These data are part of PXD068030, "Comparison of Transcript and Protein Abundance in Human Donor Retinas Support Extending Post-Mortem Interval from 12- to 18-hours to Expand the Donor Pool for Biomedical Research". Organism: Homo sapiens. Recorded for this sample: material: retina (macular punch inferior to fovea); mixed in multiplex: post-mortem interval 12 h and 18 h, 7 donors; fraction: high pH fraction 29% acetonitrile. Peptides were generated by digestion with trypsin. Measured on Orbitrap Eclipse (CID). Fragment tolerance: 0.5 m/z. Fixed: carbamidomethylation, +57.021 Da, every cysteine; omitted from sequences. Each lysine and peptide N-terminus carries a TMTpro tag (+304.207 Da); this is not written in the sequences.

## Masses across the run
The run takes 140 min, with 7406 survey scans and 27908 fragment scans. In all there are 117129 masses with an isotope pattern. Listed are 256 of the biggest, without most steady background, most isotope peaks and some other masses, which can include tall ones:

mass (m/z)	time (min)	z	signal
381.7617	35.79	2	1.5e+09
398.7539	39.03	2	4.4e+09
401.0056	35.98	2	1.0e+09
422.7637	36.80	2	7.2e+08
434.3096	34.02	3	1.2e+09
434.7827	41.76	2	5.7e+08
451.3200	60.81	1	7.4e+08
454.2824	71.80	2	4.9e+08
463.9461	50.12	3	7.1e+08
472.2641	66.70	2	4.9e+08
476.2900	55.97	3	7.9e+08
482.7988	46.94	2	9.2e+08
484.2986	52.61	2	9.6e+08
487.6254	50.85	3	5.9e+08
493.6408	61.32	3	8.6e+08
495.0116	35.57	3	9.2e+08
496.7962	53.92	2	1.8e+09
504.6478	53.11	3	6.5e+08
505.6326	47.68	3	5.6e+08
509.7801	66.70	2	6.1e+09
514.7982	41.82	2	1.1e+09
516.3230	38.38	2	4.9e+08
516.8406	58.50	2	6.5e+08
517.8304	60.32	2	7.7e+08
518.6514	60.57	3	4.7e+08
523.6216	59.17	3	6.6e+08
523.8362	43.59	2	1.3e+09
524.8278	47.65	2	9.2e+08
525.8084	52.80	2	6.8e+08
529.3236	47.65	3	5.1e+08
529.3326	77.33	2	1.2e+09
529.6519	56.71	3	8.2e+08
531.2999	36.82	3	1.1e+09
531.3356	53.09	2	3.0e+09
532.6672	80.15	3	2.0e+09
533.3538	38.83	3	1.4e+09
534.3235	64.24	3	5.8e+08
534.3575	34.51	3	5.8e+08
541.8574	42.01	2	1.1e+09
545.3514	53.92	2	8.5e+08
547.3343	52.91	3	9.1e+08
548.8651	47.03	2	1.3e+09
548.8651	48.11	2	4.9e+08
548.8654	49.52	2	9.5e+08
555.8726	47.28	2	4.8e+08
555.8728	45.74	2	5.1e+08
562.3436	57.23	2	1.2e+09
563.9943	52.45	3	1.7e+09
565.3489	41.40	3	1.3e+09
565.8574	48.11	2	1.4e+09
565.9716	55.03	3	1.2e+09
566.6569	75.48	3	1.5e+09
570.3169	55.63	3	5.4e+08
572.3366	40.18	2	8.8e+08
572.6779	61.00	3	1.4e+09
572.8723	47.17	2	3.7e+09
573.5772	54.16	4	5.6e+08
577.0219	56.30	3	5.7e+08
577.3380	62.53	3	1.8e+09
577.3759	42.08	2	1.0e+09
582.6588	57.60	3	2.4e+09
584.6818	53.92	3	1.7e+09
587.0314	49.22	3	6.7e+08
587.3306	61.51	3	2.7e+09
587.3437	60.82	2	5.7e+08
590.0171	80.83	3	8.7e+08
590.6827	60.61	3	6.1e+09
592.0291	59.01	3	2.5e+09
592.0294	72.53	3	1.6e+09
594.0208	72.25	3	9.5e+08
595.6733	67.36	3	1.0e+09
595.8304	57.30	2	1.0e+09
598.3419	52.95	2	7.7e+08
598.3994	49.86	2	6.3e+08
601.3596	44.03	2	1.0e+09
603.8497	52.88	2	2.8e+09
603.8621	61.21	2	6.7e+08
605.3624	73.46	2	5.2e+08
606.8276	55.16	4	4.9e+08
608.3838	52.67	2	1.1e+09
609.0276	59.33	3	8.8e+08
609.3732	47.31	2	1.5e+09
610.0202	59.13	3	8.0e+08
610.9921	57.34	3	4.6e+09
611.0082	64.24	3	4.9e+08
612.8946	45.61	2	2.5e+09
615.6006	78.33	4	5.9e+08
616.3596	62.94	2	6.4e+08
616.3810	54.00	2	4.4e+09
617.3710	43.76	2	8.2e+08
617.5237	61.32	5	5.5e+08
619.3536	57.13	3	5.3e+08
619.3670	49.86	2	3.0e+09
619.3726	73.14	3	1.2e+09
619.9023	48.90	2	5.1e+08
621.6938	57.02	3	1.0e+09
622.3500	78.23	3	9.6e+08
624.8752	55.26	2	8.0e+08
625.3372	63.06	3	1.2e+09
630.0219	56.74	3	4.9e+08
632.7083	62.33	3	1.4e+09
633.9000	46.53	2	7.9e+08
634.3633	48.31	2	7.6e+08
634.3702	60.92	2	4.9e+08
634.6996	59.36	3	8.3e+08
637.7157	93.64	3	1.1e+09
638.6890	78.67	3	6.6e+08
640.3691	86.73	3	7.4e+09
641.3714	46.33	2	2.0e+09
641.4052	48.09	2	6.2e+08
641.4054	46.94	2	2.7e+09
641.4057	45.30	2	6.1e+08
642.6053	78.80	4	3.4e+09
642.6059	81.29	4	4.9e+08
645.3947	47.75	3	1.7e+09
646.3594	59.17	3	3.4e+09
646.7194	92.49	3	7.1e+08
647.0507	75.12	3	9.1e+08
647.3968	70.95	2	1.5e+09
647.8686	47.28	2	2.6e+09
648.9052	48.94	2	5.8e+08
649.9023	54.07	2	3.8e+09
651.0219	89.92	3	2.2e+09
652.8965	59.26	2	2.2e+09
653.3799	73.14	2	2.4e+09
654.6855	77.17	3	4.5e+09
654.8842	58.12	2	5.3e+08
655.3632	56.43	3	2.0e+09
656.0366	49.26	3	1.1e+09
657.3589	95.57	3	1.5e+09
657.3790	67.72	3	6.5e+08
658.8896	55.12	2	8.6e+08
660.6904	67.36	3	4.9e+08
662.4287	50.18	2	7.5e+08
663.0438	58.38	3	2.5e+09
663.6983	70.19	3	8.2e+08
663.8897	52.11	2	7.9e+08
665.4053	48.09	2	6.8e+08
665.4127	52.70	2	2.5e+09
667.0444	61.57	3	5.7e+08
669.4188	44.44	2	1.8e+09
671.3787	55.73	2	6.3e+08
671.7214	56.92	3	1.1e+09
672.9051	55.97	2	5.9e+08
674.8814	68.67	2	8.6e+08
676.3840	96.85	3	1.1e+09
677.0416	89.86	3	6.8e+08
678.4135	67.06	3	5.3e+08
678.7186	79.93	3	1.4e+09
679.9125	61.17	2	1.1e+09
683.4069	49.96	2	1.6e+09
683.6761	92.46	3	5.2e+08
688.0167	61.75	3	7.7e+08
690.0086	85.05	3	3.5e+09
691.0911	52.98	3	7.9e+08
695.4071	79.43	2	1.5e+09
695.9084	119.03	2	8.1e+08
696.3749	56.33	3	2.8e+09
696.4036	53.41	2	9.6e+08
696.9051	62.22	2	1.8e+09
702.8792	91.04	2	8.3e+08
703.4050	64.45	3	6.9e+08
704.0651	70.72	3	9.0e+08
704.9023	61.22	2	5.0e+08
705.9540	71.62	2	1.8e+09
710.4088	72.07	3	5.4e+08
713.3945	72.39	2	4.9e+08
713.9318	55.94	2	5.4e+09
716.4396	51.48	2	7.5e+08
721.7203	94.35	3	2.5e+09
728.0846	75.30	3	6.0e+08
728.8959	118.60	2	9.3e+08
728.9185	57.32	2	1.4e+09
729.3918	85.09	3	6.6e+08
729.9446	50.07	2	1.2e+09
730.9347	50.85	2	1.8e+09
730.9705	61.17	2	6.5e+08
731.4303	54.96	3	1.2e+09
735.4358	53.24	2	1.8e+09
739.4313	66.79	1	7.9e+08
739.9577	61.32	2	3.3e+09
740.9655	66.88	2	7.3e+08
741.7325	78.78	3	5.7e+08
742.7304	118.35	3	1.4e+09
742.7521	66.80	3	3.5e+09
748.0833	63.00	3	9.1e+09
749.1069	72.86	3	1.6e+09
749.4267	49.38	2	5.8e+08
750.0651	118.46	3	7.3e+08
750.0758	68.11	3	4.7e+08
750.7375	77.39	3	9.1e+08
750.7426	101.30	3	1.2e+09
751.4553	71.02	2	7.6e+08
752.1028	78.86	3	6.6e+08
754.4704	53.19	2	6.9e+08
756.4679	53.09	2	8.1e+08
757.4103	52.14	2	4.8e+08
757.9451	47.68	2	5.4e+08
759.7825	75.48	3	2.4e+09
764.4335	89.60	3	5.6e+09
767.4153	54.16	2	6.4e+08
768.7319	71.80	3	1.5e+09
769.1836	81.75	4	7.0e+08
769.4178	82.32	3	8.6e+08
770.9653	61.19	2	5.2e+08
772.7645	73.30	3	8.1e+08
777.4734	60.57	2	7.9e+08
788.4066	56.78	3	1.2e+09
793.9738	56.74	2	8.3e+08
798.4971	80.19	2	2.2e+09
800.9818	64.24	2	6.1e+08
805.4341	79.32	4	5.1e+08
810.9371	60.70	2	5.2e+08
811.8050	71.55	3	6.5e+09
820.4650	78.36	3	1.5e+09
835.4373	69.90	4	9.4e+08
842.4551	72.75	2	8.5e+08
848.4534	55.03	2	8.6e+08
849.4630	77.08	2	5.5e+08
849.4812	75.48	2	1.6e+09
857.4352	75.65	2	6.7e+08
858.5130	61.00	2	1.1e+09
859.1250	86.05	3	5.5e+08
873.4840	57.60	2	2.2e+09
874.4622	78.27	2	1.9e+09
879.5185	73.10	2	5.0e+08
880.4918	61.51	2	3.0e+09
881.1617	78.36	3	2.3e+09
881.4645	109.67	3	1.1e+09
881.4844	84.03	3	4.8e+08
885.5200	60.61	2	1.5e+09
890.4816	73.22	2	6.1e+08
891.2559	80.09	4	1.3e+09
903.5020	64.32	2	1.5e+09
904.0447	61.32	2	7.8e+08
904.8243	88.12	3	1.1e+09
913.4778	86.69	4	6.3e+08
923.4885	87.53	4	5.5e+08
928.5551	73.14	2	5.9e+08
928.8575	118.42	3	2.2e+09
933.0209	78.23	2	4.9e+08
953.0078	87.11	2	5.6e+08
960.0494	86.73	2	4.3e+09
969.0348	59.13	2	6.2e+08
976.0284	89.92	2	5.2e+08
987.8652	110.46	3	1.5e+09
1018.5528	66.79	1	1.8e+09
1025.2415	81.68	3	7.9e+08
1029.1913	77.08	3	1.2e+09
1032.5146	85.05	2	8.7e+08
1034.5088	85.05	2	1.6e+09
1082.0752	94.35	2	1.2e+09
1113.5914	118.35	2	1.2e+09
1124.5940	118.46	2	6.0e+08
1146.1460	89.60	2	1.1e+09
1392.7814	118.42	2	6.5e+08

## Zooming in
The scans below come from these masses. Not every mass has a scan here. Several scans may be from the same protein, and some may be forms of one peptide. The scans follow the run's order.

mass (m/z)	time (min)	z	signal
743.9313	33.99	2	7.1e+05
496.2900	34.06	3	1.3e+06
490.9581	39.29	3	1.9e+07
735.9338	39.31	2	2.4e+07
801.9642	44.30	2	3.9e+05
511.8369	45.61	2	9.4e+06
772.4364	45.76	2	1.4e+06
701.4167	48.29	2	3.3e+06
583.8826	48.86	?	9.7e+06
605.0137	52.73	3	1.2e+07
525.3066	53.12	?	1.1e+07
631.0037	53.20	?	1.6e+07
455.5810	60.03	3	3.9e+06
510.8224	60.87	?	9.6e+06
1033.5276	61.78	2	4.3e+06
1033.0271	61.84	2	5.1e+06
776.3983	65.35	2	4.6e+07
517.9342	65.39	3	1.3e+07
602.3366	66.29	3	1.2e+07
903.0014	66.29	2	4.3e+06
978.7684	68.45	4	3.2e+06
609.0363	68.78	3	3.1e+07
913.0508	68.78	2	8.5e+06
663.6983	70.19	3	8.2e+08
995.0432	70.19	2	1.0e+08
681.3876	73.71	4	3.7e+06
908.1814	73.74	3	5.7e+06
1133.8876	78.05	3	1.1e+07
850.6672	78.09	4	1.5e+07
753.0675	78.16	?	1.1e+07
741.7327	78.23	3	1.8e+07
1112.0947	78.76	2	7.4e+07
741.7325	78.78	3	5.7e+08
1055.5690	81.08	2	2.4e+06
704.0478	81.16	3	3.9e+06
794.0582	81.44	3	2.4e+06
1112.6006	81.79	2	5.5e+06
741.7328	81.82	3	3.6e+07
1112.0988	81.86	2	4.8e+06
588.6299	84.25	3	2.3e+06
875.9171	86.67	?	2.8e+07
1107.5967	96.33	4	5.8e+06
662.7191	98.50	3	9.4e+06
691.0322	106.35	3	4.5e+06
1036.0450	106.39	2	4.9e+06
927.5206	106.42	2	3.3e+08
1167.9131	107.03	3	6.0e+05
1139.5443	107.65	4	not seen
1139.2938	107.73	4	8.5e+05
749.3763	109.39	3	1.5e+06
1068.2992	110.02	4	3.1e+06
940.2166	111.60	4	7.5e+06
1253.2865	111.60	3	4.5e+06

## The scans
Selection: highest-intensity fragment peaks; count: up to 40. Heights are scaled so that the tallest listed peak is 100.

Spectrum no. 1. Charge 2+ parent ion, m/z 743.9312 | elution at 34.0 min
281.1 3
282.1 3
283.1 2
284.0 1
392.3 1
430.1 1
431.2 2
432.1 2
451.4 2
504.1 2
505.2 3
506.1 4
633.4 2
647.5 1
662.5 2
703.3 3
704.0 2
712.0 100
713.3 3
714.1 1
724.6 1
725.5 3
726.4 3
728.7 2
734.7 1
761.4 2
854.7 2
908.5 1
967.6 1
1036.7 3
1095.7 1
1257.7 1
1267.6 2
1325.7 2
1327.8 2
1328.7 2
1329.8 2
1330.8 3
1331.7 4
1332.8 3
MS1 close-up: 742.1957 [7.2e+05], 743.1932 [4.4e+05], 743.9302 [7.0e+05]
Matched peaks:
mz,ion
726.4,y3
1036.7,b6
633.4,b3
451.4,y1
Best candidate: SQLQM[Oxidation]QK (probable)
From: Interphotoreceptor matrix proteoglycan 1 (IMPG1, Q17R60)

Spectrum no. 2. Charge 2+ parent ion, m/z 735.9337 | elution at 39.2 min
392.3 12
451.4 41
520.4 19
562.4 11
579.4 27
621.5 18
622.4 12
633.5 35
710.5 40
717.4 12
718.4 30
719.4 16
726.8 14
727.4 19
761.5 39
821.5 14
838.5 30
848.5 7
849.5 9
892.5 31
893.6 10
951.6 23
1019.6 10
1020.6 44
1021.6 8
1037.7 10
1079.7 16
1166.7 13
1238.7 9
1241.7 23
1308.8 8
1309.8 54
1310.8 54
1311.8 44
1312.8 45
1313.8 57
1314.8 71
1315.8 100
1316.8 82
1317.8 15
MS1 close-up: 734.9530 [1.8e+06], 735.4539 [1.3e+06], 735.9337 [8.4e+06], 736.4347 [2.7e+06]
Against scan 1, the neutral mass is about 15.99 Da lighter. Recurring here: scan 1's b3 and y1. Moved by the same mass: that scan's b6 to 1020.6, y3 to 710.5.
Matched peaks:
mz,ion
1020.6,b6
451.4,y1
710.5,y3
761.5,b4
633.5,b3
892.5,b5
838.5,y4
579.4,y2
951.6,y5
520.4,b2
1079.7,y6
821.5,y4-NH3
726.8,parent-H2O++
392.3,b1
562.4,y2-NH3
893.6,b5 13C
1021.6,b6 13C
Best candidate: SQLQMQK (confident)
From: Interphotoreceptor matrix proteoglycan 1 (IMPG1, Q17R60)

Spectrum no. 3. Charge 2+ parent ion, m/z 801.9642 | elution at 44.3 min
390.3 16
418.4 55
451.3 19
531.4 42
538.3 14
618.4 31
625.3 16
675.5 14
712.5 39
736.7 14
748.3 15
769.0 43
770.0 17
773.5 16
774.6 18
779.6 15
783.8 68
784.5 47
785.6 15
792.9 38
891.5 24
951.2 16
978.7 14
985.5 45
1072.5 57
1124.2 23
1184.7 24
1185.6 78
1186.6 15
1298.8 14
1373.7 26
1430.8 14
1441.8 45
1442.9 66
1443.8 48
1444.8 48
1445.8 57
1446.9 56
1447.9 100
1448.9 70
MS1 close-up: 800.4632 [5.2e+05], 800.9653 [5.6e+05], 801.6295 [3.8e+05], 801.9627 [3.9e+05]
Matched peaks:
mz,ion
1185.6,y9
1072.5,y8
418.4,b1
985.5,y7
531.4,b2
712.5,y4
792.9,parent-H2O++
618.4,b3
891.5,b6
451.3,y1
390.3,a1
625.3,y3
1186.6,y9 13C
675.5,b4
538.3,y2
978.7,b7
Best candidate: LLSGSESSSK (confident)
From: Protein FAM133B (FAM133B, Q5BKY9)

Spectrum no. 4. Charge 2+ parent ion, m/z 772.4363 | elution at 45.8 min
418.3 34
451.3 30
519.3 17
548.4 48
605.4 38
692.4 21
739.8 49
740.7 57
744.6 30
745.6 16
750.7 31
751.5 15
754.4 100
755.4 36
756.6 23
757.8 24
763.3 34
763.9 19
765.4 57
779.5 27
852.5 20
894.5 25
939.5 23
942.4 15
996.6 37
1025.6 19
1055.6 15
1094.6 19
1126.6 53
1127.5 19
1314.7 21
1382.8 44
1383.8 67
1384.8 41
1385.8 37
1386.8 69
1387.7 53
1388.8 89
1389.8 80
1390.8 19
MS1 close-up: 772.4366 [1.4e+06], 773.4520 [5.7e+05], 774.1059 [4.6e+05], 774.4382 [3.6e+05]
Matched peaks:
mz,ion
765.4,b4
1126.6,y8
548.4,y2
605.4,y3
996.6,b7
418.3,b1
763.3,parent-H2O++
451.3,y1
779.5,y5
894.5,y6
939.5,b6
692.4,y4
852.5,b5
1025.6,y7
1127.5,y8 13C
519.3,b2
Best candidate: LTMDSSGPK (confident)
From: Stress-70 protein, mitochondrial (HSPA9, P38646)

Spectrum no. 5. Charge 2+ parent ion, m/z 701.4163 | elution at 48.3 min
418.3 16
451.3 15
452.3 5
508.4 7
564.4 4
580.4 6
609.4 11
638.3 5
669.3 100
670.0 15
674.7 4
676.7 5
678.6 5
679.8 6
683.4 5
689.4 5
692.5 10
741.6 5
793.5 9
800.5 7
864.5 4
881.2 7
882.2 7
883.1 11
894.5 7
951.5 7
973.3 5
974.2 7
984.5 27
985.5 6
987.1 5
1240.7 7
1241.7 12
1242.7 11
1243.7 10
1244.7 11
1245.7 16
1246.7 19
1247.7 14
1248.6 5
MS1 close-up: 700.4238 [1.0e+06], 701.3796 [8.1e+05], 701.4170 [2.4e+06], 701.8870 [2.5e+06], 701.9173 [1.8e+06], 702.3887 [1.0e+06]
Matched peaks:
mz,ion
984.5,y6
418.3,b1
451.3,y1
609.4,y3
692.5,parent-H2O++
793.5,b4
951.5,b6
985.5,y6 13C
452.3,y1 13C
864.5,b5
Best candidate: LPYDASK (probable)
From: Vascular endothelial growth factor receptor 1 (FLT1, P17948) (or a close relative)

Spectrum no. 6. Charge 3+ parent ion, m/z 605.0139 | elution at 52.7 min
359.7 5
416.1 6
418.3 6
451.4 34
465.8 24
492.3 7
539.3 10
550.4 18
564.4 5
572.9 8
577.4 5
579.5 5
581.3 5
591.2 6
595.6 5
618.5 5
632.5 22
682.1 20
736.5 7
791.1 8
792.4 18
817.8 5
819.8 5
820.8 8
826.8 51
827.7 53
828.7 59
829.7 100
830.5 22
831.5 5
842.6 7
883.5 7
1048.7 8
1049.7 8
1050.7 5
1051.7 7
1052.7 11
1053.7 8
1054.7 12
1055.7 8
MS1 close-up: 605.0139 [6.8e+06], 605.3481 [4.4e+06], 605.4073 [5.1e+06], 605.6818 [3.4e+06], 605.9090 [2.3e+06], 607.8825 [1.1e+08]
Matched peaks:
mz,ion
451.4,y1
465.8,b5++
632.5,b7++
682.1,b8++
550.4,y2
539.3,b6++
883.5,y4
736.5,y3
Best candidate: RPENEFWVK (confident)
From: Trimethyllysine dioxygenase, mitochondrial (TMLHE, Q9NVH6)

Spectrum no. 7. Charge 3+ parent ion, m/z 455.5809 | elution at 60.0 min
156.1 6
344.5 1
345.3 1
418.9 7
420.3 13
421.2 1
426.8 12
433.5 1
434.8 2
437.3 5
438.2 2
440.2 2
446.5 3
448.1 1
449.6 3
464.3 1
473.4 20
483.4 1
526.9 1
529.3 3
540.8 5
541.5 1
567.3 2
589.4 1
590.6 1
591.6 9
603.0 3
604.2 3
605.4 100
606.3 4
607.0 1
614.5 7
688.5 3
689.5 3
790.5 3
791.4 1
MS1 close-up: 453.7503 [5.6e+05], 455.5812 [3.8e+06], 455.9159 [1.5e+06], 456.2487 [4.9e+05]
Matched peaks:
mz,ion
605.4,b7++
473.4,y7++
420.3,b1
418.9,b4++
156.1,y1
540.8,b6++
449.6,parent-H2O+++
529.3,y4
567.3,b2
421.2,b1 13C
Best candidate: DFLRPFEH (confident)
From: Brefeldin A-inhibited guanine nucleotide-exchange protein 1 (ARFGEF1, Q9Y6D6) (or a close relative)

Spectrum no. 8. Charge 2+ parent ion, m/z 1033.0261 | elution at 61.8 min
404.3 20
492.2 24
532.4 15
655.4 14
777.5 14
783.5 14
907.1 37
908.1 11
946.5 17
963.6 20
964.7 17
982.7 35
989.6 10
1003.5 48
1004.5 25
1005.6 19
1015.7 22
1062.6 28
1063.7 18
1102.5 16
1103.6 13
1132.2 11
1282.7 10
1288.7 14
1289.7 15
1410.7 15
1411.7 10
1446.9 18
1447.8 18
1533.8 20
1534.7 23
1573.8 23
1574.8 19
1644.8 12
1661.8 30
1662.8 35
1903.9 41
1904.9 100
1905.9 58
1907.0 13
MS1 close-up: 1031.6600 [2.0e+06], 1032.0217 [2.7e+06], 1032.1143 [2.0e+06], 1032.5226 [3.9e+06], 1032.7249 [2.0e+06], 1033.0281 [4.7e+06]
Matched peaks:
mz,ion
1003.5,y8
1662.8,y14 13C
1661.8,y14
1062.6,b7
1004.5,y8 13C
492.2,y4
1534.7,y13 13C
1573.8,b11
963.6,b6
1533.8,y13
404.3,b1
1574.8,b11 13C
1063.7,b7 13C
1447.8,y12 13C
1446.9,y12
946.5,y7 or b6-NH3
1102.5,y9
1410.7,b10
532.4,b2
1288.7,y10
655.4,y5
777.5,b5
783.5,y6
1103.6,y9 13C
1644.8,y14-NH3
1411.7,b10 13C
1282.7,b9
Best candidate: VQSGTWVGYQYPGYR (confident)
From: Beta-crystallin B2 (CRYBB2, P43320)

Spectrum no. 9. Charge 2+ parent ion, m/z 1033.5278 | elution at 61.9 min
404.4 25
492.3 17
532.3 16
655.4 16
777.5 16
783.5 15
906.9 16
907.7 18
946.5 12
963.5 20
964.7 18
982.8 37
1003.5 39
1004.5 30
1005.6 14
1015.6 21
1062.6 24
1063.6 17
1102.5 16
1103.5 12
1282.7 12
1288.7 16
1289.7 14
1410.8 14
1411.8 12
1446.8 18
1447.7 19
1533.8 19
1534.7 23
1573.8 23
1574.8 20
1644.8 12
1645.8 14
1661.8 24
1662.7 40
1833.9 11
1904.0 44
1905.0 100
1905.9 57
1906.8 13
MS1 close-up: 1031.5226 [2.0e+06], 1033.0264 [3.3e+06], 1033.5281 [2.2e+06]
Matched peaks:
mz,ion
1003.5,y8
1004.5,y8 13C
404.4,b1
1661.8,y14
1062.6,b7
1573.8,b11
963.5,b6
1574.8,b11 13C
1447.7,y12 13C
1533.8,y13
1446.8,y12
1063.6,b7 13C
492.3,y4
655.4,y5
1102.5,y9
1288.7,y10
777.5,b5
532.3,b2
783.5,y6
1289.7,y10 13C
1410.8,b10
1645.8,y14-NH3 13C
1103.5,y9 13C
1411.8,b10 13C
1644.8,y14-NH3
946.5,y7 or b6-NH3
1282.7,b9
Best candidate: VQSGTWVGYQYPGYR via the M+1 peak (confident)
From: Beta-crystallin B2 (CRYBB2, P43320)

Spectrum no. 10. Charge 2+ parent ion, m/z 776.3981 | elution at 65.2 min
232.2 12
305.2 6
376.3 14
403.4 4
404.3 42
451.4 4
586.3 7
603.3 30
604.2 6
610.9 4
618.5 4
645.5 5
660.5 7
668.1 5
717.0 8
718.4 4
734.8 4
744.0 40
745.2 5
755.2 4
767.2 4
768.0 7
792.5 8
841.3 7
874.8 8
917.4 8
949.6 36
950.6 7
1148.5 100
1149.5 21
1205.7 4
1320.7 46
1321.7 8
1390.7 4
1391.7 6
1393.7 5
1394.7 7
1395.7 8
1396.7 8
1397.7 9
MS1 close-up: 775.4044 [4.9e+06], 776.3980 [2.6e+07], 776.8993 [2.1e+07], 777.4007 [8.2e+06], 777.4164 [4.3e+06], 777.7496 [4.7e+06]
Matched peaks:
mz,ion
1148.5,y9
1320.7,b8
404.3,b1
949.6,b5
603.3,y5
1149.5,y9 13C
376.3,a1
232.2,y2
1321.7,b8 13C
586.3,y5-NH3
950.6,b5 13C
604.2,y5 13C
1205.7,b7
718.4,y6
Best candidate: VPWFDQQN[Deamidated]GR (confident)
From: Histone H1.10 (H1-10, Q92522)

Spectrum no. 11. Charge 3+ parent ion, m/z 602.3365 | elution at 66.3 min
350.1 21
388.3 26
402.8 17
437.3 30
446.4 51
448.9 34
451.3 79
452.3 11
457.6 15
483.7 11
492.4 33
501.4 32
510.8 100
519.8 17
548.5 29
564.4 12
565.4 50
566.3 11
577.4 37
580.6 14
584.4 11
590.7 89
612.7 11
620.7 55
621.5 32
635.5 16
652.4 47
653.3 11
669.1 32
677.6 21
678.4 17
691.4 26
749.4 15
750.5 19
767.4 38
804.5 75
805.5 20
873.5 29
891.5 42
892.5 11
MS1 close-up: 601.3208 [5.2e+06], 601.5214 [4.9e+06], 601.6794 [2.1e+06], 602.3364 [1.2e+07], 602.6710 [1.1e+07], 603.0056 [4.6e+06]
Matched peaks:
mz,ion
510.8,b7-H2O++
451.3,y1
804.5,b5
620.7,b9++
446.4,b6++
565.4,y2
652.4,y3
891.5,b6
767.4,y4
577.4,b8++
501.4,y6++
437.3,b6-H2O++
873.5,b6-H2O
691.4,b4
805.5,b5 13C
750.5,y4-NH3
519.8,b7++
402.8,b5++
749.4,y4-H2O
457.6,y5++
653.3,y3 13C
892.5,b6 13C
566.3,y2 13C
452.3,y1 13C
Best candidate: ASDLLSFDSNK (confident)
From: Interphotoreceptor matrix proteoglycan 1 (IMPG1, Q17R60)

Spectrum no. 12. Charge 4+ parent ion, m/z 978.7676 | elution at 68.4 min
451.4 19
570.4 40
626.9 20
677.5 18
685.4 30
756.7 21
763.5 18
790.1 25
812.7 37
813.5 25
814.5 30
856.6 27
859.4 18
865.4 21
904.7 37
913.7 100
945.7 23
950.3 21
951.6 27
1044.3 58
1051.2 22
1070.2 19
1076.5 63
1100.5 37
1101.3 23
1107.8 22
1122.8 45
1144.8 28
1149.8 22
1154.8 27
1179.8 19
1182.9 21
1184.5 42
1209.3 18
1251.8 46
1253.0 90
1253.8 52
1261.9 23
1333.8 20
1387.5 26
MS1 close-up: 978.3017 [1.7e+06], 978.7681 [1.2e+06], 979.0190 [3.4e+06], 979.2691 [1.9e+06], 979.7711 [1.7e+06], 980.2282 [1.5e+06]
Matched peaks:
mz,ion
913.7,b12++
1253.0,b6
1076.5,b15++
1044.3,y15++
1253.8,b6 13C
1251.8,y19++
570.4,b5++
1100.5,b25+++
685.4,y3
814.5,y4
1144.8,y17++
856.6,b11++
1154.8,b26+++
951.6,y5
1387.5,y22++
1107.8,y24+++
1149.8,b16++
756.7,b9++
626.9,b6++
1179.8,y26+++
451.4,y1
763.5,y17+++
677.5,b7++
Best candidate: ATDKDITGTLSNPEVFNYGVETHEAYK (confident)
From: Ribosyldihydronicotinamide dehydrogenase [quinone] (NQO2, P16083)

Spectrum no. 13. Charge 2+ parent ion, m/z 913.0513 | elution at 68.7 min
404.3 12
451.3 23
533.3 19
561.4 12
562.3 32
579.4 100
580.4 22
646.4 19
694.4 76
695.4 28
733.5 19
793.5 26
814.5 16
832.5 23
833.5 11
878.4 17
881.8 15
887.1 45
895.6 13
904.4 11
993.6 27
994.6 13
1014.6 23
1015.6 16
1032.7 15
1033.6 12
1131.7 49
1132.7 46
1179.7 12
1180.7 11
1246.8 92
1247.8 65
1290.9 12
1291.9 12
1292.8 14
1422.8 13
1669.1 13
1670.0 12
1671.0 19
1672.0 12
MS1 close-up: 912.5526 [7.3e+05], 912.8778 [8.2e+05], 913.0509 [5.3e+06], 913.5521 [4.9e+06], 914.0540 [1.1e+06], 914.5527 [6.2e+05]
Matched peaks:
mz,ion
579.4,y2
1246.8,b9
694.4,y3
1247.8,b9 13C
1131.7,b8
562.3,y2-NH3
695.4,y3 13C
993.6,y6
793.5,y4
832.5,b5
451.3,y1
1014.6,b7-H2O
580.4,y2 13C
646.4,b3
533.3,b2
733.5,b4
1015.6,b7-H2O 13C
814.5,b5-H2O
1032.7,b7
1292.8,y9
994.6,y6 13C
1179.7,y8
404.3,b1
561.4,y2-H2O
1033.6,b7 13C
833.5,b5 13C
1180.7,y8 13C
Best candidate: VELSVSLVN[Deamidated]QK (confident)
From: Interphotoreceptor matrix proteoglycan 1 (IMPG1, Q17R60)

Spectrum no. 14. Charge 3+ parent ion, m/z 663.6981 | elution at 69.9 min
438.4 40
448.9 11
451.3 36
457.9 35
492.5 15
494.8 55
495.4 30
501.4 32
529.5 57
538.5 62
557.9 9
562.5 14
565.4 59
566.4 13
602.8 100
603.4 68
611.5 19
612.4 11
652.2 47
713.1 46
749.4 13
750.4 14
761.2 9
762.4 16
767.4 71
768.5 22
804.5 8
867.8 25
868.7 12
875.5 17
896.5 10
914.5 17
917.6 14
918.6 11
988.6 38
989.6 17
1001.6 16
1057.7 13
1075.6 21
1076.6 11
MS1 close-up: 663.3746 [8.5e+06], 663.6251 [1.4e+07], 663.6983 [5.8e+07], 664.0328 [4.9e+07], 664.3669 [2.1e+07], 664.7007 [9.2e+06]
Compared with scan 11, the neutral mass is about 184.08 Da heavier. Shared peaks include that scan's y1, y2, y4, y5++ and y6++. Moved by the same mass, divided by the ion's charge: that scan's b4 to 875.5 (b6 here), b5 to 988.6 (b7 here), b5++ to 494.8 (b7++ here), b6 to 1075.6 (b8 here), b6++ to 538.5 (b8++ here).
Matched peaks:
mz,ion
602.8,b9-H2O++
767.4,y4
538.5,b8++
565.4,y2
529.5,b8-H2O++
494.8,b7++
713.1,b11++
438.4,b6++
988.6,b7
451.3,y1
457.9,y5++
501.4,y6++
768.5,y4 13C
1075.6,b8
875.5,b6
914.5,y5
989.6,b7 13C
1001.6,y6
762.4,b5
492.5,y6-H2O++
750.4,y4-NH3
566.4,y2 13C
749.4,y4-H2O
1076.6,b8 13C
896.5,y5-H2O
557.9,y7++
Best candidate: SPASDLLSFDSNK (confident)
From: Interphotoreceptor matrix proteoglycan 1 (IMPG1, Q17R60)

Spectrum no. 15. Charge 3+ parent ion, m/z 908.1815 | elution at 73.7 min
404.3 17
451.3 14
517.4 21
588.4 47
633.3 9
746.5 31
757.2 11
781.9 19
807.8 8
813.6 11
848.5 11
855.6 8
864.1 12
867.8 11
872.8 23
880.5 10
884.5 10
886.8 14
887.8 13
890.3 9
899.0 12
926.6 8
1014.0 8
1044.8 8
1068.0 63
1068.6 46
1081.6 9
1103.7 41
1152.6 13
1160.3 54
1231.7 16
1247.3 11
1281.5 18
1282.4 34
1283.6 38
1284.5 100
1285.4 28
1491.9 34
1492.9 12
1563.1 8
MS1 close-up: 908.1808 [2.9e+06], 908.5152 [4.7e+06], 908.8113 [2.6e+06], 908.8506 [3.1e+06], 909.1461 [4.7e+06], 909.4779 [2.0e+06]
Matched peaks:
mz,ion
1068.0,y16++
1160.3,y18++
588.4,b3
1103.7,y17++
1491.9,y10
746.5,y10++
517.4,b2
781.9,y11++
404.3,b1
1231.7,b9
451.3,y1
1152.6,y7
899.0,y13++
1492.9,y10 13C
813.6,b5
848.5,y4-NH3
1081.6,y6
633.3,y8++
926.6,b6
1563.1,y11
855.6,y12++
Best candidate: VLAPQISFAPEIASEEERK (confident)
From: Ribosyldihydronicotinamide dehydrogenase [quinone] (NQO2, P16083)

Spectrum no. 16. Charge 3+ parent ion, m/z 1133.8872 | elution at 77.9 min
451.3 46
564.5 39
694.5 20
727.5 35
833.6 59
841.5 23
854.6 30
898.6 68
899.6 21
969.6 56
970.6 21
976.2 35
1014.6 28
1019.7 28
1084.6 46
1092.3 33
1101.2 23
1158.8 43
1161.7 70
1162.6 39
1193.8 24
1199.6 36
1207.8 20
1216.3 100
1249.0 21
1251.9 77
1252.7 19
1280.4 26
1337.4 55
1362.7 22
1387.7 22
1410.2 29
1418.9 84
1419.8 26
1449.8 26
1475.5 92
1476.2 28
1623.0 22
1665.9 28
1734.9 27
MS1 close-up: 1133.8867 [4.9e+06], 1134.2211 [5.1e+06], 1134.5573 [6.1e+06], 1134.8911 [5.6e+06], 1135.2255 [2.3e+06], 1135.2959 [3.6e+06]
Matched peaks:
mz,ion
1216.3,b18++
1475.5,b23++
1418.9,b22++
1251.9,b19++
1161.7,b7
898.6,y5
833.6,b11++
969.6,y6
1337.4,b21++
1084.6,y7
451.3,y1
1158.8,b17++
1162.6,b7 13C
564.5,y2
1199.6,y8
727.5,y3
976.2,b14++
854.6,b5
1019.7,b15++
1665.9,b11
1014.6,b6
1734.9,y13
1280.4,b20++
1449.8,y10
1193.8,y18++
1101.2,b16++
841.5,y4
1362.7,y9
1387.7,b9
899.6,y5 13C
970.6,y6 13C
694.5,b9++
Best candidate: VHLSICFPEYDGNNSYDDAGNYIK (confident)
From: Guanine nucleotide-binding protein G(t) subunit alpha-2 (GNAT2, P19087)

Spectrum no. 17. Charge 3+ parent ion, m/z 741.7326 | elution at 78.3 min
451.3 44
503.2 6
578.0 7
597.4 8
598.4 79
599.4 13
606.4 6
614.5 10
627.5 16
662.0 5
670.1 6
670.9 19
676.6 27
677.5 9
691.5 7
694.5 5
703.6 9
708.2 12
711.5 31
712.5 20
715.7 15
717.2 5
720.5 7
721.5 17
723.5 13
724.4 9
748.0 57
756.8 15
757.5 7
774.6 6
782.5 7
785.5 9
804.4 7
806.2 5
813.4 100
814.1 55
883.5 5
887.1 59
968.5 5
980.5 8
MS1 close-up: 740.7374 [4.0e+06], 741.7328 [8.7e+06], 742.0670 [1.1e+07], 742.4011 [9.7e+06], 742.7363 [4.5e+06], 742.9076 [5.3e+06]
Matched peaks:
mz,ion
813.4,b13++
598.4,y2
887.1,b14++
748.0,b12-H2O++
451.3,y1
711.5,y3
670.9,b10++
721.5,b11++
756.8,b12++
599.4,y2 13C
614.5,b9++
782.5,y4
804.4,b13-H2O++
968.5,b7
694.5,y3-NH3
662.0,b10-H2O++
883.5,y5
Best candidate: DGSSSTEMQLTAIFK (probable)
From: Interphotoreceptor matrix proteoglycan 1 (IMPG1, Q17R60)

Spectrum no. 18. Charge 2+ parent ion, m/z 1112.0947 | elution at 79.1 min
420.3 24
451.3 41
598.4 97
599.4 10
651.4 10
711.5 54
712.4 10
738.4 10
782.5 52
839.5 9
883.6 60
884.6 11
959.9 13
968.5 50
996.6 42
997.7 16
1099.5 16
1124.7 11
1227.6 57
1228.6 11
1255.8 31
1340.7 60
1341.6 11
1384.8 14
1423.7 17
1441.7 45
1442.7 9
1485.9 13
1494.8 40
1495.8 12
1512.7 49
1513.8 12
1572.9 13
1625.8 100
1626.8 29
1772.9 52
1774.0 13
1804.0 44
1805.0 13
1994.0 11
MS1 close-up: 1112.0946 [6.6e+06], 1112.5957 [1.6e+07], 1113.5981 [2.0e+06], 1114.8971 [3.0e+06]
Same neutral mass as scan 17, at another charge. Shared peaks include scan 17's b7, y1, y2, y3, y4 and y5.
Matched peaks:
mz,ion
1625.8,b13
598.4,y2
1340.7,b10
883.6,y5
1227.6,b9
711.5,y3
1772.9,b14
782.5,y4
968.5,b7
1512.7,b12
1441.7,b11
1804.0,y14
996.6,y6
451.3,y1
1494.8,b12-H2O
1255.8,y8
1626.8,b13 13C
420.3,b1
1423.7,b11-H2O
997.7,y6 13C
1099.5,b8
1384.8,y9
1485.9,y10
1572.9,y11
1805.0,y14 13C
1774.0,b14 13C
1513.8,b12 13C
1341.6,b10 13C
1228.6,b9 13C
1124.7,y7
884.6,y5 13C
712.4,y3 13C
738.4,b5
651.4,b4
599.4,y2 13C
839.5,b6
1442.7,b11 13C
Best candidate: DGSSSTEMQLTAIFK (confident)
From: Interphotoreceptor matrix proteoglycan 1 (IMPG1, Q17R60)

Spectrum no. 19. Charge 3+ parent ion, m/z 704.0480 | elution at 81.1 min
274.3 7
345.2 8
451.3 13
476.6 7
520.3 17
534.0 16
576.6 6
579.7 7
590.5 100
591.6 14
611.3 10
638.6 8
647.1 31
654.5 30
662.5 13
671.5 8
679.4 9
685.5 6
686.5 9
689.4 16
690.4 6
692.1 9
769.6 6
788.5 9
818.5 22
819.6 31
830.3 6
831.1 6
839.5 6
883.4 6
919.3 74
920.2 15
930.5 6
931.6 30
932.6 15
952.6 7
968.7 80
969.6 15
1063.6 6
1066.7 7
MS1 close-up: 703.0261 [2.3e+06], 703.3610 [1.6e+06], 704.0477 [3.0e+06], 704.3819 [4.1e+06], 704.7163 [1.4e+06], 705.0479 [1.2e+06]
Matched peaks:
mz,ion
590.5,b7++
968.7,b14++
919.3,b13++
819.6,b11++
647.1,b8++
931.6,y8
818.5,y7
689.4,y6
534.0,b6++
932.6,y8 13C
662.5,b3-NH3
679.4,b3
345.2,y3
671.5,y6-H2O
952.6,b5
274.3,y2
1066.7,b6
690.4,y6 13C
883.4,b12++
Best candidate: QFVCINILEDTQAVR (confident)
From: WD repeat-containing protein 47 (WDR47, O94967)

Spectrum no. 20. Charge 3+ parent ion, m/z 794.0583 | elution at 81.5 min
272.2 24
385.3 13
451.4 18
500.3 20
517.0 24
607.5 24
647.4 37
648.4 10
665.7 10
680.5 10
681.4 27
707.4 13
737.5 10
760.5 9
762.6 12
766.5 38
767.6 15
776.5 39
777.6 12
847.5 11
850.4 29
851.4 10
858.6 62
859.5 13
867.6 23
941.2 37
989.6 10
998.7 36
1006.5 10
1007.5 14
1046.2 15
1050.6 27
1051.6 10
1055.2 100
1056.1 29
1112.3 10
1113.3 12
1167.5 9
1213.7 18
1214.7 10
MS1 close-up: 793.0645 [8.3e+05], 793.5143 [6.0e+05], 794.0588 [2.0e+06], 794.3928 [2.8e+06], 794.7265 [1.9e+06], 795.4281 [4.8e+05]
Matched peaks:
mz,ion
1055.2,b16++
858.6,b13-H2O++
941.2,b14++
647.4,y5
998.7,b15++
850.4,b6
1050.6,b8
272.2,y2
607.5,b9++
867.6,b13++
500.3,y4
451.4,a2
1213.7,b9
1046.2,b16-H2O++
1007.5,y8
385.3,y3
847.5,y7
665.7,y10++
737.5,b5
1051.6,b8 13C
648.4,y5 13C
851.4,b6 13C
1214.7,b9 13C
1167.5,y9
760.5,y6
Best candidate: SSSGNISLYCCSIFDLPR (confident)
From: Thiopurine S-methyltransferase (TPMT, P51580)

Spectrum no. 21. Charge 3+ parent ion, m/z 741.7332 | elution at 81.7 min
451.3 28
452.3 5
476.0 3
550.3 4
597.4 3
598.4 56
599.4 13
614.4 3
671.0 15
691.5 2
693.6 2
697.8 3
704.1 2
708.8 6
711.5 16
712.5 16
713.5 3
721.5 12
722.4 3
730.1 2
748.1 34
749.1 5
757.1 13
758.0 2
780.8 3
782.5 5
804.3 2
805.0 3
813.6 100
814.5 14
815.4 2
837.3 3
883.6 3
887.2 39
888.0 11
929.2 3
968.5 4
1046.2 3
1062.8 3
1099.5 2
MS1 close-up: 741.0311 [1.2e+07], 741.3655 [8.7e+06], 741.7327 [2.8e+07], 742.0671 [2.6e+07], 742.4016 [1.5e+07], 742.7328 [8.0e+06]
The same precursor as scan 17, but 3 min later. Shared peaks include that scan's b12++, b13++, b14++, y1, y2, y3, y4 and y5.
Matched peaks:
mz,ion
813.6,b13++
598.4,y2
887.2,b14++
748.1,b12-H2O++
451.3,y1
712.5,b11-H2O++
711.5,y3
671.0,b10++
757.1,b12++
599.4,y2 13C
721.5,b11++
782.5,y4
452.3,y1 13C
550.3,b8++
968.5,b7
614.4,b9++
883.6,y5
1099.5,b8
Best candidate: DGSSSTEMQLTAIFK (confident)
From: Interphotoreceptor matrix proteoglycan 1 (IMPG1, Q17R60)

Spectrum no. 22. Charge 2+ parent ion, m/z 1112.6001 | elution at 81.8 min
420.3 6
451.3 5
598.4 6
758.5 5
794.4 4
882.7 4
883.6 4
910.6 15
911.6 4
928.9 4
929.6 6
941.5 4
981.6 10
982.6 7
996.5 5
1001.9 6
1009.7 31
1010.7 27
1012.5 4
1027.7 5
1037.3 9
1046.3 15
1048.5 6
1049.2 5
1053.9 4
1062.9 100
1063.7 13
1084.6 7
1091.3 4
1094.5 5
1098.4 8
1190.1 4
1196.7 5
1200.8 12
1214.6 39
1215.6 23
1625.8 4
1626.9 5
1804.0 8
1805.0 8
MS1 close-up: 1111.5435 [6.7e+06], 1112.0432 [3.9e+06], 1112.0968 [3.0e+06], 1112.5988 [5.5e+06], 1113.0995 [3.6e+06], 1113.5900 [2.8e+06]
Matched peaks:
mz,ion
1805.0,y14 13C
1804.0,y14
598.4,y2
420.3,b1
1626.9,b13 13C
451.3,y1
996.5,y6
1625.8,b13
Best candidate: DGSSSTEMQLTAIFK via the M+1 peak (possible)
From: Interphotoreceptor matrix proteoglycan 1 (IMPG1, Q17R60), if the peptide is right

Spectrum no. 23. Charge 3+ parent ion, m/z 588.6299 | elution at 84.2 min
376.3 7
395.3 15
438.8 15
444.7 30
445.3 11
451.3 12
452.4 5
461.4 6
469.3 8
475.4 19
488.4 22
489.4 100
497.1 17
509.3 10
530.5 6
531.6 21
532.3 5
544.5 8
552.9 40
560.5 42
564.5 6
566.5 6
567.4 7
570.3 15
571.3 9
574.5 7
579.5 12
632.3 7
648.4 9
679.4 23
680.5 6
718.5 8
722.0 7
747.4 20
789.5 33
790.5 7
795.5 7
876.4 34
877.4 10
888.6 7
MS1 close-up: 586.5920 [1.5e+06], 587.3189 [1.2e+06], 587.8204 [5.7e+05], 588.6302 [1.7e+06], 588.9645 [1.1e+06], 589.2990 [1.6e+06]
Matched peaks:
mz,ion
876.4,y6
789.5,b5
444.7,b6++
488.4,y7++
747.4,y5
395.3,b5++
438.8,y6++
877.4,y6 13C
509.3,b7++
648.4,b9++
718.5,b4
469.3,y3
790.5,b5 13C
795.5,b11++
888.6,b6
632.3,y4
722.0,b10++
Best candidate: WLGGAVEDYFM[Oxidation]R (confident)
From: Pre-rRNA-processing protein TSR2 homolog (TSR2, Q969E8)

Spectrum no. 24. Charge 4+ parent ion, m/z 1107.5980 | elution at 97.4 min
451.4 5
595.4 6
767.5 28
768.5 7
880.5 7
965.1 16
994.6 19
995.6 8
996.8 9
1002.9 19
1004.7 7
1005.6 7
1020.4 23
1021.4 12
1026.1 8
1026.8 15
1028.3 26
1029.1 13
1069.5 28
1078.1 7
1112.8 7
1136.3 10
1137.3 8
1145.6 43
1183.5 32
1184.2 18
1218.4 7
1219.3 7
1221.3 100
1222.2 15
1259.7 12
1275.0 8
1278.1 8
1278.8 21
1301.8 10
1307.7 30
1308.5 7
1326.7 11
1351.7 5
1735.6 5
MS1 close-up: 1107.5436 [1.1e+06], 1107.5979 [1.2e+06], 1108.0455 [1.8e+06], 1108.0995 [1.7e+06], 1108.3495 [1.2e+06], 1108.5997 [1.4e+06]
Matched peaks:
mz,ion
1221.3,b29+++
1145.6,b27+++
1183.5,b28+++
1307.7,b32+++
767.5,y5
1069.5,b25+++
1278.8,b31+++ or y31-H2O+++
1002.9,b23+++
994.6,y7
965.1,b22+++
1259.7,b30+++
1326.7,b33+++
996.8,b23-H2O+++ or y17++
1275.0,b18++
995.6,y7 13C
1218.4,b17++
880.5,y6
595.4,y3
1351.7,y10
451.4,y1
Best candidate: TIGTKPVAHIDQFTADMLGSAELAEEVNLN[Deamidated]GSGK (probable)
From: T-complex protein 1 subunit delta (CCT4, P50991)

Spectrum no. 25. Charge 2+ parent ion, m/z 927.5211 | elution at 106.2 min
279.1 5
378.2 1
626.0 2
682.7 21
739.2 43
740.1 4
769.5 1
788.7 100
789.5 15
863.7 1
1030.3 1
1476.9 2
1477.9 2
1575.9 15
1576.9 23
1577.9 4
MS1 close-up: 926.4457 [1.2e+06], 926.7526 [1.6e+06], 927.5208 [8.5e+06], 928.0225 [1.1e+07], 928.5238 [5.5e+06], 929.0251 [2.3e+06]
Matched peaks:
mz,ion
1575.9,b11
279.1,y2
1477.9,b10 13C
1476.9,b10
378.2,y3
Best candidate: ALEQQFTQLLVPY (possible)
From: Interphotoreceptor matrix proteoglycan 1 (IMPG1, Q17R60), if the peptide is right

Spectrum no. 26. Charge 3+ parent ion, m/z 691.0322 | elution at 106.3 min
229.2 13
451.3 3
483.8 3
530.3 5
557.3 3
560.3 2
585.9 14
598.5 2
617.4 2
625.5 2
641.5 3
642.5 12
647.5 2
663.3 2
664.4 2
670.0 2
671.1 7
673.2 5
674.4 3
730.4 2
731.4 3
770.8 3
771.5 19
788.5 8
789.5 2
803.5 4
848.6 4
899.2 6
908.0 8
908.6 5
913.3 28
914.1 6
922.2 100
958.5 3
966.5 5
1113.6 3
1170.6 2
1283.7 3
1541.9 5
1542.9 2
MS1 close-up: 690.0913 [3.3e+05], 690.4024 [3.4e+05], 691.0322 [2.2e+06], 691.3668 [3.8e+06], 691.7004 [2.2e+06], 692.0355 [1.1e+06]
Matched peaks:
mz,ion
922.2,b15++
913.3,b15-H2O++
771.5,b12++
585.9,b8++
229.2,y2
642.5,b9++
788.5,y8
671.1,b10++
1541.9,b12
530.3,y5
966.5,b6
848.6,b14++
803.5,b5
1113.6,b7
674.4,b4
958.5,y10
483.8,b6++
1283.7,b9
731.4,y7
617.4,y6
1542.9,b12 13C
1170.6,b8
789.5,y8 13C
Best candidate: VGNVEYFGLGNSPGFPL (confident)
From: Sodium/potassium-transporting ATPase subunit beta-1 (ATP1B1, P05026)

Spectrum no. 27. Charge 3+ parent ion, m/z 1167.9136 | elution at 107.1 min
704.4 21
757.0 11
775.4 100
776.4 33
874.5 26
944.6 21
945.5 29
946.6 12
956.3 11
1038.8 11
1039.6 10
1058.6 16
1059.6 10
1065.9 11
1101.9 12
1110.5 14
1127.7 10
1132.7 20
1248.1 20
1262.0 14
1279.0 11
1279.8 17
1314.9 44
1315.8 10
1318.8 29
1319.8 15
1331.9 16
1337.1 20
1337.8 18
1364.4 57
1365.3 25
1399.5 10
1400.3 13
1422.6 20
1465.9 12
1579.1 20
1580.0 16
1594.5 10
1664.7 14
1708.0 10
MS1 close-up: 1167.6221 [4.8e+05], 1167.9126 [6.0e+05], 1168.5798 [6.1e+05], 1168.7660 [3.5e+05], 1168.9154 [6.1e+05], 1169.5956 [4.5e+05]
Matched peaks:
mz,ion
775.4,y6
1364.4,b22++
1314.9,b21++
776.4,y6 13C
945.5,y8
1318.8,b10
874.5,y7
704.4,y5
944.6,b6
1579.1,b12
1132.7,b8
1279.8,y22++
1058.6,y9
1580.0,b12 13C
1319.8,b10 13C
1664.7,b27++
946.6,y8 13C
1465.9,b11
1059.6,y9 13C
1708.0,b13
Best candidate: LLCGPVSTSVFLEDCSDCVLAVACQQLR (probable)
From: Tubulin-specific chaperone C (TBCC, Q15814)

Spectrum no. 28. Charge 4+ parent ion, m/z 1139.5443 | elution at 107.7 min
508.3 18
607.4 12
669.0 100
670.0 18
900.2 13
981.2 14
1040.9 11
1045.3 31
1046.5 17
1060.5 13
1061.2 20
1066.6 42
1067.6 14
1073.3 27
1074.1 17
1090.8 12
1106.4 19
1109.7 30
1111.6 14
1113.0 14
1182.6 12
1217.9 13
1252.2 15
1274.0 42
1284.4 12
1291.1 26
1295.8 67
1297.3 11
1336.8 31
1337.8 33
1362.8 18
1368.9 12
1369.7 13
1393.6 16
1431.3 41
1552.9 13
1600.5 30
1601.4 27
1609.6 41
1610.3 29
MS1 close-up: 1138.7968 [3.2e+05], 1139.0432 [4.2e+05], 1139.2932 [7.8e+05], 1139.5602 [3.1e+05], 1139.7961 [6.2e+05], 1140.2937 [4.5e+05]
Matched peaks:
mz,ion
669.0,y9++
1609.6,b26++
1336.8,y9
1600.5,b26-H2O++
508.3,y2
900.2,y12++
1060.5,y15++
1217.9,b20++
1552.9,b25++
607.4,y3
Best candidate: IMDDDSYNSVDGMELTSQGAGTYWYLPPECFVVGK via the M+2 peak (unlikely); IMDDDSYN[Deamidated]SVDGMELTSQGAGTYWYLPPECFVVGK via the M+1 peak (unlikely)
Either deamidation, or the instrument picked a heavier isotope.
From: Serine/threonine-protein kinase tousled-like 2 (TLK2, Q86UE8), if the peptide is right

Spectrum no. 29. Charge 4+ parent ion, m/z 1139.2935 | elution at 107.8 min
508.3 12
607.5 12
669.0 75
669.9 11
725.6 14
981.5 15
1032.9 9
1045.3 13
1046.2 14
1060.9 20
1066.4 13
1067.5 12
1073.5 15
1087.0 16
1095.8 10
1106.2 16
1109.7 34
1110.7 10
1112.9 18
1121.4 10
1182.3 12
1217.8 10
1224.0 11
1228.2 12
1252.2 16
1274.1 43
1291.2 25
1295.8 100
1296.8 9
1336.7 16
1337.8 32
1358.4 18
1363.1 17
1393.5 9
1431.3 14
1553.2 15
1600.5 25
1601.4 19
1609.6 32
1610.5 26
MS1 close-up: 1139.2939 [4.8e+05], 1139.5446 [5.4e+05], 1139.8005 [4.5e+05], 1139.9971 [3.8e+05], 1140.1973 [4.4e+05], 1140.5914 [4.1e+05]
Matched peaks:
mz,ion
669.0,y9++
1609.6,b26++
1060.9,y15++
1336.7,y9
1553.2,b25++
981.5,b6
725.6,y10++
508.3,y2
1182.3,b19++
607.5,y3
1217.8,b20++
Best candidate: IMDDDSYNSVDGMELTSQGAGTYWYLPPECFVVGK via the M+1 peak (possible); IMDDDSYN[Deamidated]SVDGMELTSQGAGTYWYLPPECFVVGK (unlikely)
Either deamidation, or the instrument picked a heavier isotope.
From: Serine/threonine-protein kinase tousled-like 2 (TLK2, Q86UE8), if the peptide is right

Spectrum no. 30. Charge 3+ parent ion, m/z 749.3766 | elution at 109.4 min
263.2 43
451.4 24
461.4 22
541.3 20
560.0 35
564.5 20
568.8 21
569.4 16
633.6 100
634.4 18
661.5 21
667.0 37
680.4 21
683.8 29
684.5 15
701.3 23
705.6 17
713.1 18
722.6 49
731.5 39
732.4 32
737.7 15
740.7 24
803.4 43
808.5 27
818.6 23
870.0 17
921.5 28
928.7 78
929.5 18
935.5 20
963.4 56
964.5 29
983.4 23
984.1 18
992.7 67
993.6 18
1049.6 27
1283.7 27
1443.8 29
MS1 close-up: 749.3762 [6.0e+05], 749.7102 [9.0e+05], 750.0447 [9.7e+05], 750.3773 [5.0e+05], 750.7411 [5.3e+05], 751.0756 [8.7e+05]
Matched peaks:
mz,ion
633.6,b8-H2O++
928.7,b13++
992.7,b14++
963.4,y8
722.6,b9++
803.4,y7
263.2,y2
964.5,y8 13C
1443.8,b9
921.5,b5
1283.7,b8
808.5,b4
1049.6,b6
461.4,b5++
568.8,b7++
661.5,b3
870.0,b12-H2O++
Best candidate: DLQFLQSFCPSEVQPF (probable)
From: RB1-inducible coiled-coil protein 1 (RB1CC1, Q8TDY2)

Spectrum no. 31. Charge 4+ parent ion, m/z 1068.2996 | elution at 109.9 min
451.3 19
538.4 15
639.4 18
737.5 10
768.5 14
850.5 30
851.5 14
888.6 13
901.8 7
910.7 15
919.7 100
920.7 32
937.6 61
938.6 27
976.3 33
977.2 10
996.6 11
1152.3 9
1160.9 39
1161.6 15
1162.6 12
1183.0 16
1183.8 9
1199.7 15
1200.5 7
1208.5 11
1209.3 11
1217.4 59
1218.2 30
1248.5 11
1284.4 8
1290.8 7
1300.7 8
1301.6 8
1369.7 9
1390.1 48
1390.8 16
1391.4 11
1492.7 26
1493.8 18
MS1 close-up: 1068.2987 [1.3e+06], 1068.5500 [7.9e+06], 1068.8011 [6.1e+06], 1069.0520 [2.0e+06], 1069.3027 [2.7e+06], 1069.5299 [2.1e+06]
Matched peaks:
mz,ion
919.7,y15++
937.6,b6
1217.4,b19++
1390.1,y23++
1160.9,b18++
976.3,y16++
850.5,b5
938.6,b6 13C
1492.7,b11
451.3,y1
639.4,y3
1493.8,b11 13C
1183.0,y19++
538.4,y2
851.5,b5 13C
768.5,y4
888.6,b14++
996.6,y6
1248.5,y20++
737.5,b4
1290.8,b9
Best candidate: VEGFLSPQQSDPDAMNLWIPSSSLAEGIDLETSK (probable)
From: Lysine-specific demethylase 3B (KDM3B, Q7LBC6)

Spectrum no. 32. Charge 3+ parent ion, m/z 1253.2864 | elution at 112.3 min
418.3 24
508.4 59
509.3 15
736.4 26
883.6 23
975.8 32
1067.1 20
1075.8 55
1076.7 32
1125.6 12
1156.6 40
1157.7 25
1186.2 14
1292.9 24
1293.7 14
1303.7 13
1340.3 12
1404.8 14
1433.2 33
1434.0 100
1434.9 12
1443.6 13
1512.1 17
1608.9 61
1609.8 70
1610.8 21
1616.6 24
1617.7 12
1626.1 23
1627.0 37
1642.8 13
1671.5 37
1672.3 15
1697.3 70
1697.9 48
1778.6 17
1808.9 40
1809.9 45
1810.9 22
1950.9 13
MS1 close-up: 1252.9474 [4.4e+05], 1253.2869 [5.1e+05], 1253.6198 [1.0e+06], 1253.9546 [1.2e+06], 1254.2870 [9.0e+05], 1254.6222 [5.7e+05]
Matched peaks:
mz,ion
1609.8,b11 13C
1608.9,b11
508.4,y2
1075.8,y15++
1809.9,b13 13C
1808.9,b13
1156.6,y7
975.8,y13++
736.4,y4
1157.7,y7 13C
1292.9,b19-H2O++
418.3,b1
1616.6,b24-H2O++
1626.1,b24++
883.6,y5
1512.1,b22++
509.3,y2 13C
1404.8,y9
1950.9,b14-H2O
1303.7,y8
Best candidate: IPDTGEYQDWVSICQQETFCLFDIGK (probable)
From: Interphotoreceptor matrix proteoglycan 1 (IMPG1, Q17R60)

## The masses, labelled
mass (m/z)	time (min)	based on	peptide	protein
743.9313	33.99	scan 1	SQLQM[Oxidation]QK	IMPG1
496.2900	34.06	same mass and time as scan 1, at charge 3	SQLQM[Oxidation]QK	IMPG1
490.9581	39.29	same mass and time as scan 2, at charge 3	SQLQMQK	IMPG1
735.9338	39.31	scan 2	SQLQMQK	IMPG1
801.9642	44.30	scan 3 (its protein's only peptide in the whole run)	LLSGSESSSK	FAM133B (rests on one peptide)
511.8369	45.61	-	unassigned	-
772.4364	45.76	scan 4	LTMDSSGPK	HSPA9
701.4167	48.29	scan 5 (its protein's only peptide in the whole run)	LPYDASK	FLT1 (or a close relative) (rests on one peptide)
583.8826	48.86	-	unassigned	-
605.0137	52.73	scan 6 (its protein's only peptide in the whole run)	RPENEFWVK	TMLHE (rests on one peptide)
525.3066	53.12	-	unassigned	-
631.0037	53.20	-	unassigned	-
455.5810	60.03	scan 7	DFLRPFEH	ARFGEF1 (or a close relative)
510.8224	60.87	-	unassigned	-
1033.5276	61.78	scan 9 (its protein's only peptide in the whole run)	VQSGTWVGYQYPGYR via the M+1 peak	CRYBB2 (rests on one peptide)
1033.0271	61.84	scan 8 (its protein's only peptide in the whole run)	VQSGTWVGYQYPGYR	CRYBB2 (rests on one peptide)
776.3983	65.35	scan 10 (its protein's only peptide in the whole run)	VPWFDQQN[Deamidated]GR	H1-10 (rests on one peptide)
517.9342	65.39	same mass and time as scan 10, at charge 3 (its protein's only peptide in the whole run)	VPWFDQQN[Deamidated]GR	H1-10 (rests on one peptide)
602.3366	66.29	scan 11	ASDLLSFDSNK	IMPG1
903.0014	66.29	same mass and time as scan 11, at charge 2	ASDLLSFDSNK	IMPG1
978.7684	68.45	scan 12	ATDKDITGTLSNPEVFNYGVETHEAYK	NQO2
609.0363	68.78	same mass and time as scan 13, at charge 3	VELSVSLVN[Deamidated]QK	IMPG1
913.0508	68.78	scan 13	VELSVSLVN[Deamidated]QK	IMPG1
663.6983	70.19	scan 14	SPASDLLSFDSNK	IMPG1
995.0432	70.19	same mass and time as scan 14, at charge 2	SPASDLLSFDSNK	IMPG1
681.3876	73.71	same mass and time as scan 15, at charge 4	VLAPQISFAPEIASEEERK	NQO2
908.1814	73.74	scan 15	VLAPQISFAPEIASEEERK	NQO2
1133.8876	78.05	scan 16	VHLSICFPEYDGNNSYDDAGNYIK	GNAT2
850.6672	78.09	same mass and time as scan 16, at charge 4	VHLSICFPEYDGNNSYDDAGNYIK	GNAT2
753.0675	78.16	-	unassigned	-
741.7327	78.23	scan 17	DGSSSTEMQLTAIFK	IMPG1
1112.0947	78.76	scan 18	DGSSSTEMQLTAIFK	IMPG1
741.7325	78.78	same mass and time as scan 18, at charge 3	DGSSSTEMQLTAIFK	IMPG1
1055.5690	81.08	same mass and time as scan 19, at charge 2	QFVCINILEDTQAVR	WDR47
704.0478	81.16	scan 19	QFVCINILEDTQAVR	WDR47
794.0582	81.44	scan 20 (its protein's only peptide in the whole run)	SSSGNISLYCCSIFDLPR	TPMT (rests on one peptide)
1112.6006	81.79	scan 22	DGSSSTEMQLTAIFK via the M+1 peak (uncertain)	IMPG1, if the peptide is right
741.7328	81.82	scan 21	DGSSSTEMQLTAIFK	IMPG1
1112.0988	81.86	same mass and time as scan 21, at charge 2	DGSSSTEMQLTAIFK	IMPG1
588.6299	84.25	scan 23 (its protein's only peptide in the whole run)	WLGGAVEDYFM[Oxidation]R	TSR2 (rests on one peptide)
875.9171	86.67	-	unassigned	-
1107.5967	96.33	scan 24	TIGTKPVAHIDQFTADMLGSAELAEEVNLN[Deamidated]GSGK	CCT4
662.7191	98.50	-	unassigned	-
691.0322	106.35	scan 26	VGNVEYFGLGNSPGFPL	ATP1B1
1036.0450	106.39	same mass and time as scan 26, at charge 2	VGNVEYFGLGNSPGFPL	ATP1B1
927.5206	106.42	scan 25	ALEQQFTQLLVPY (uncertain)	IMPG1, if the peptide is right
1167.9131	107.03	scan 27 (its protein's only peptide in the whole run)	LLCGPVSTSVFLEDCSDCVLAVACQQLR	TBCC (rests on one peptide)
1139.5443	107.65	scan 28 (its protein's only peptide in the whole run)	IMDDDSYNSVDGMELTSQGAGTYWYLPPECFVVGK via the M+2 peak (only a guess)	TLK2, if the peptide is right (rests on one peptide)
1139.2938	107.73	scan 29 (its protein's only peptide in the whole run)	IMDDDSYNSVDGMELTSQGAGTYWYLPPECFVVGK via the M+1 peak (uncertain)	TLK2, if the peptide is right (rests on one peptide)
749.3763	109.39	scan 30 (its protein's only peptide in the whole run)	DLQFLQSFCPSEVQPF	RB1CC1 (rests on one peptide)
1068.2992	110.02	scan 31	VEGFLSPQQSDPDAMNLWIPSSSLAEGIDLETSK	KDM3B
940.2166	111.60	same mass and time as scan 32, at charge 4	IPDTGEYQDWVSICQQETFCLFDIGK	IMPG1
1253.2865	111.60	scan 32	IPDTGEYQDWVSICQQETFCLFDIGK	IMPG1

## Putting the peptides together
- Scans 1, 2, 11, 13, 14, 17, 18, 21 and 32: 6 peptides of Interphotoreceptor matrix proteoglycan 1 (IMPG1, Q17R60). These scans cover residues 117-142, 236-246, 266-272, 295-309 and 317-329 of its 797 residues. Scans 22 and 25 may belong here too.
- Scans 12 and 15: 2 peptides of Ribosyldihydronicotinamide dehydrogenase [quinone] (NQO2, P16083). These scans cover residues 51-77 and 184-202 of its 231 residues.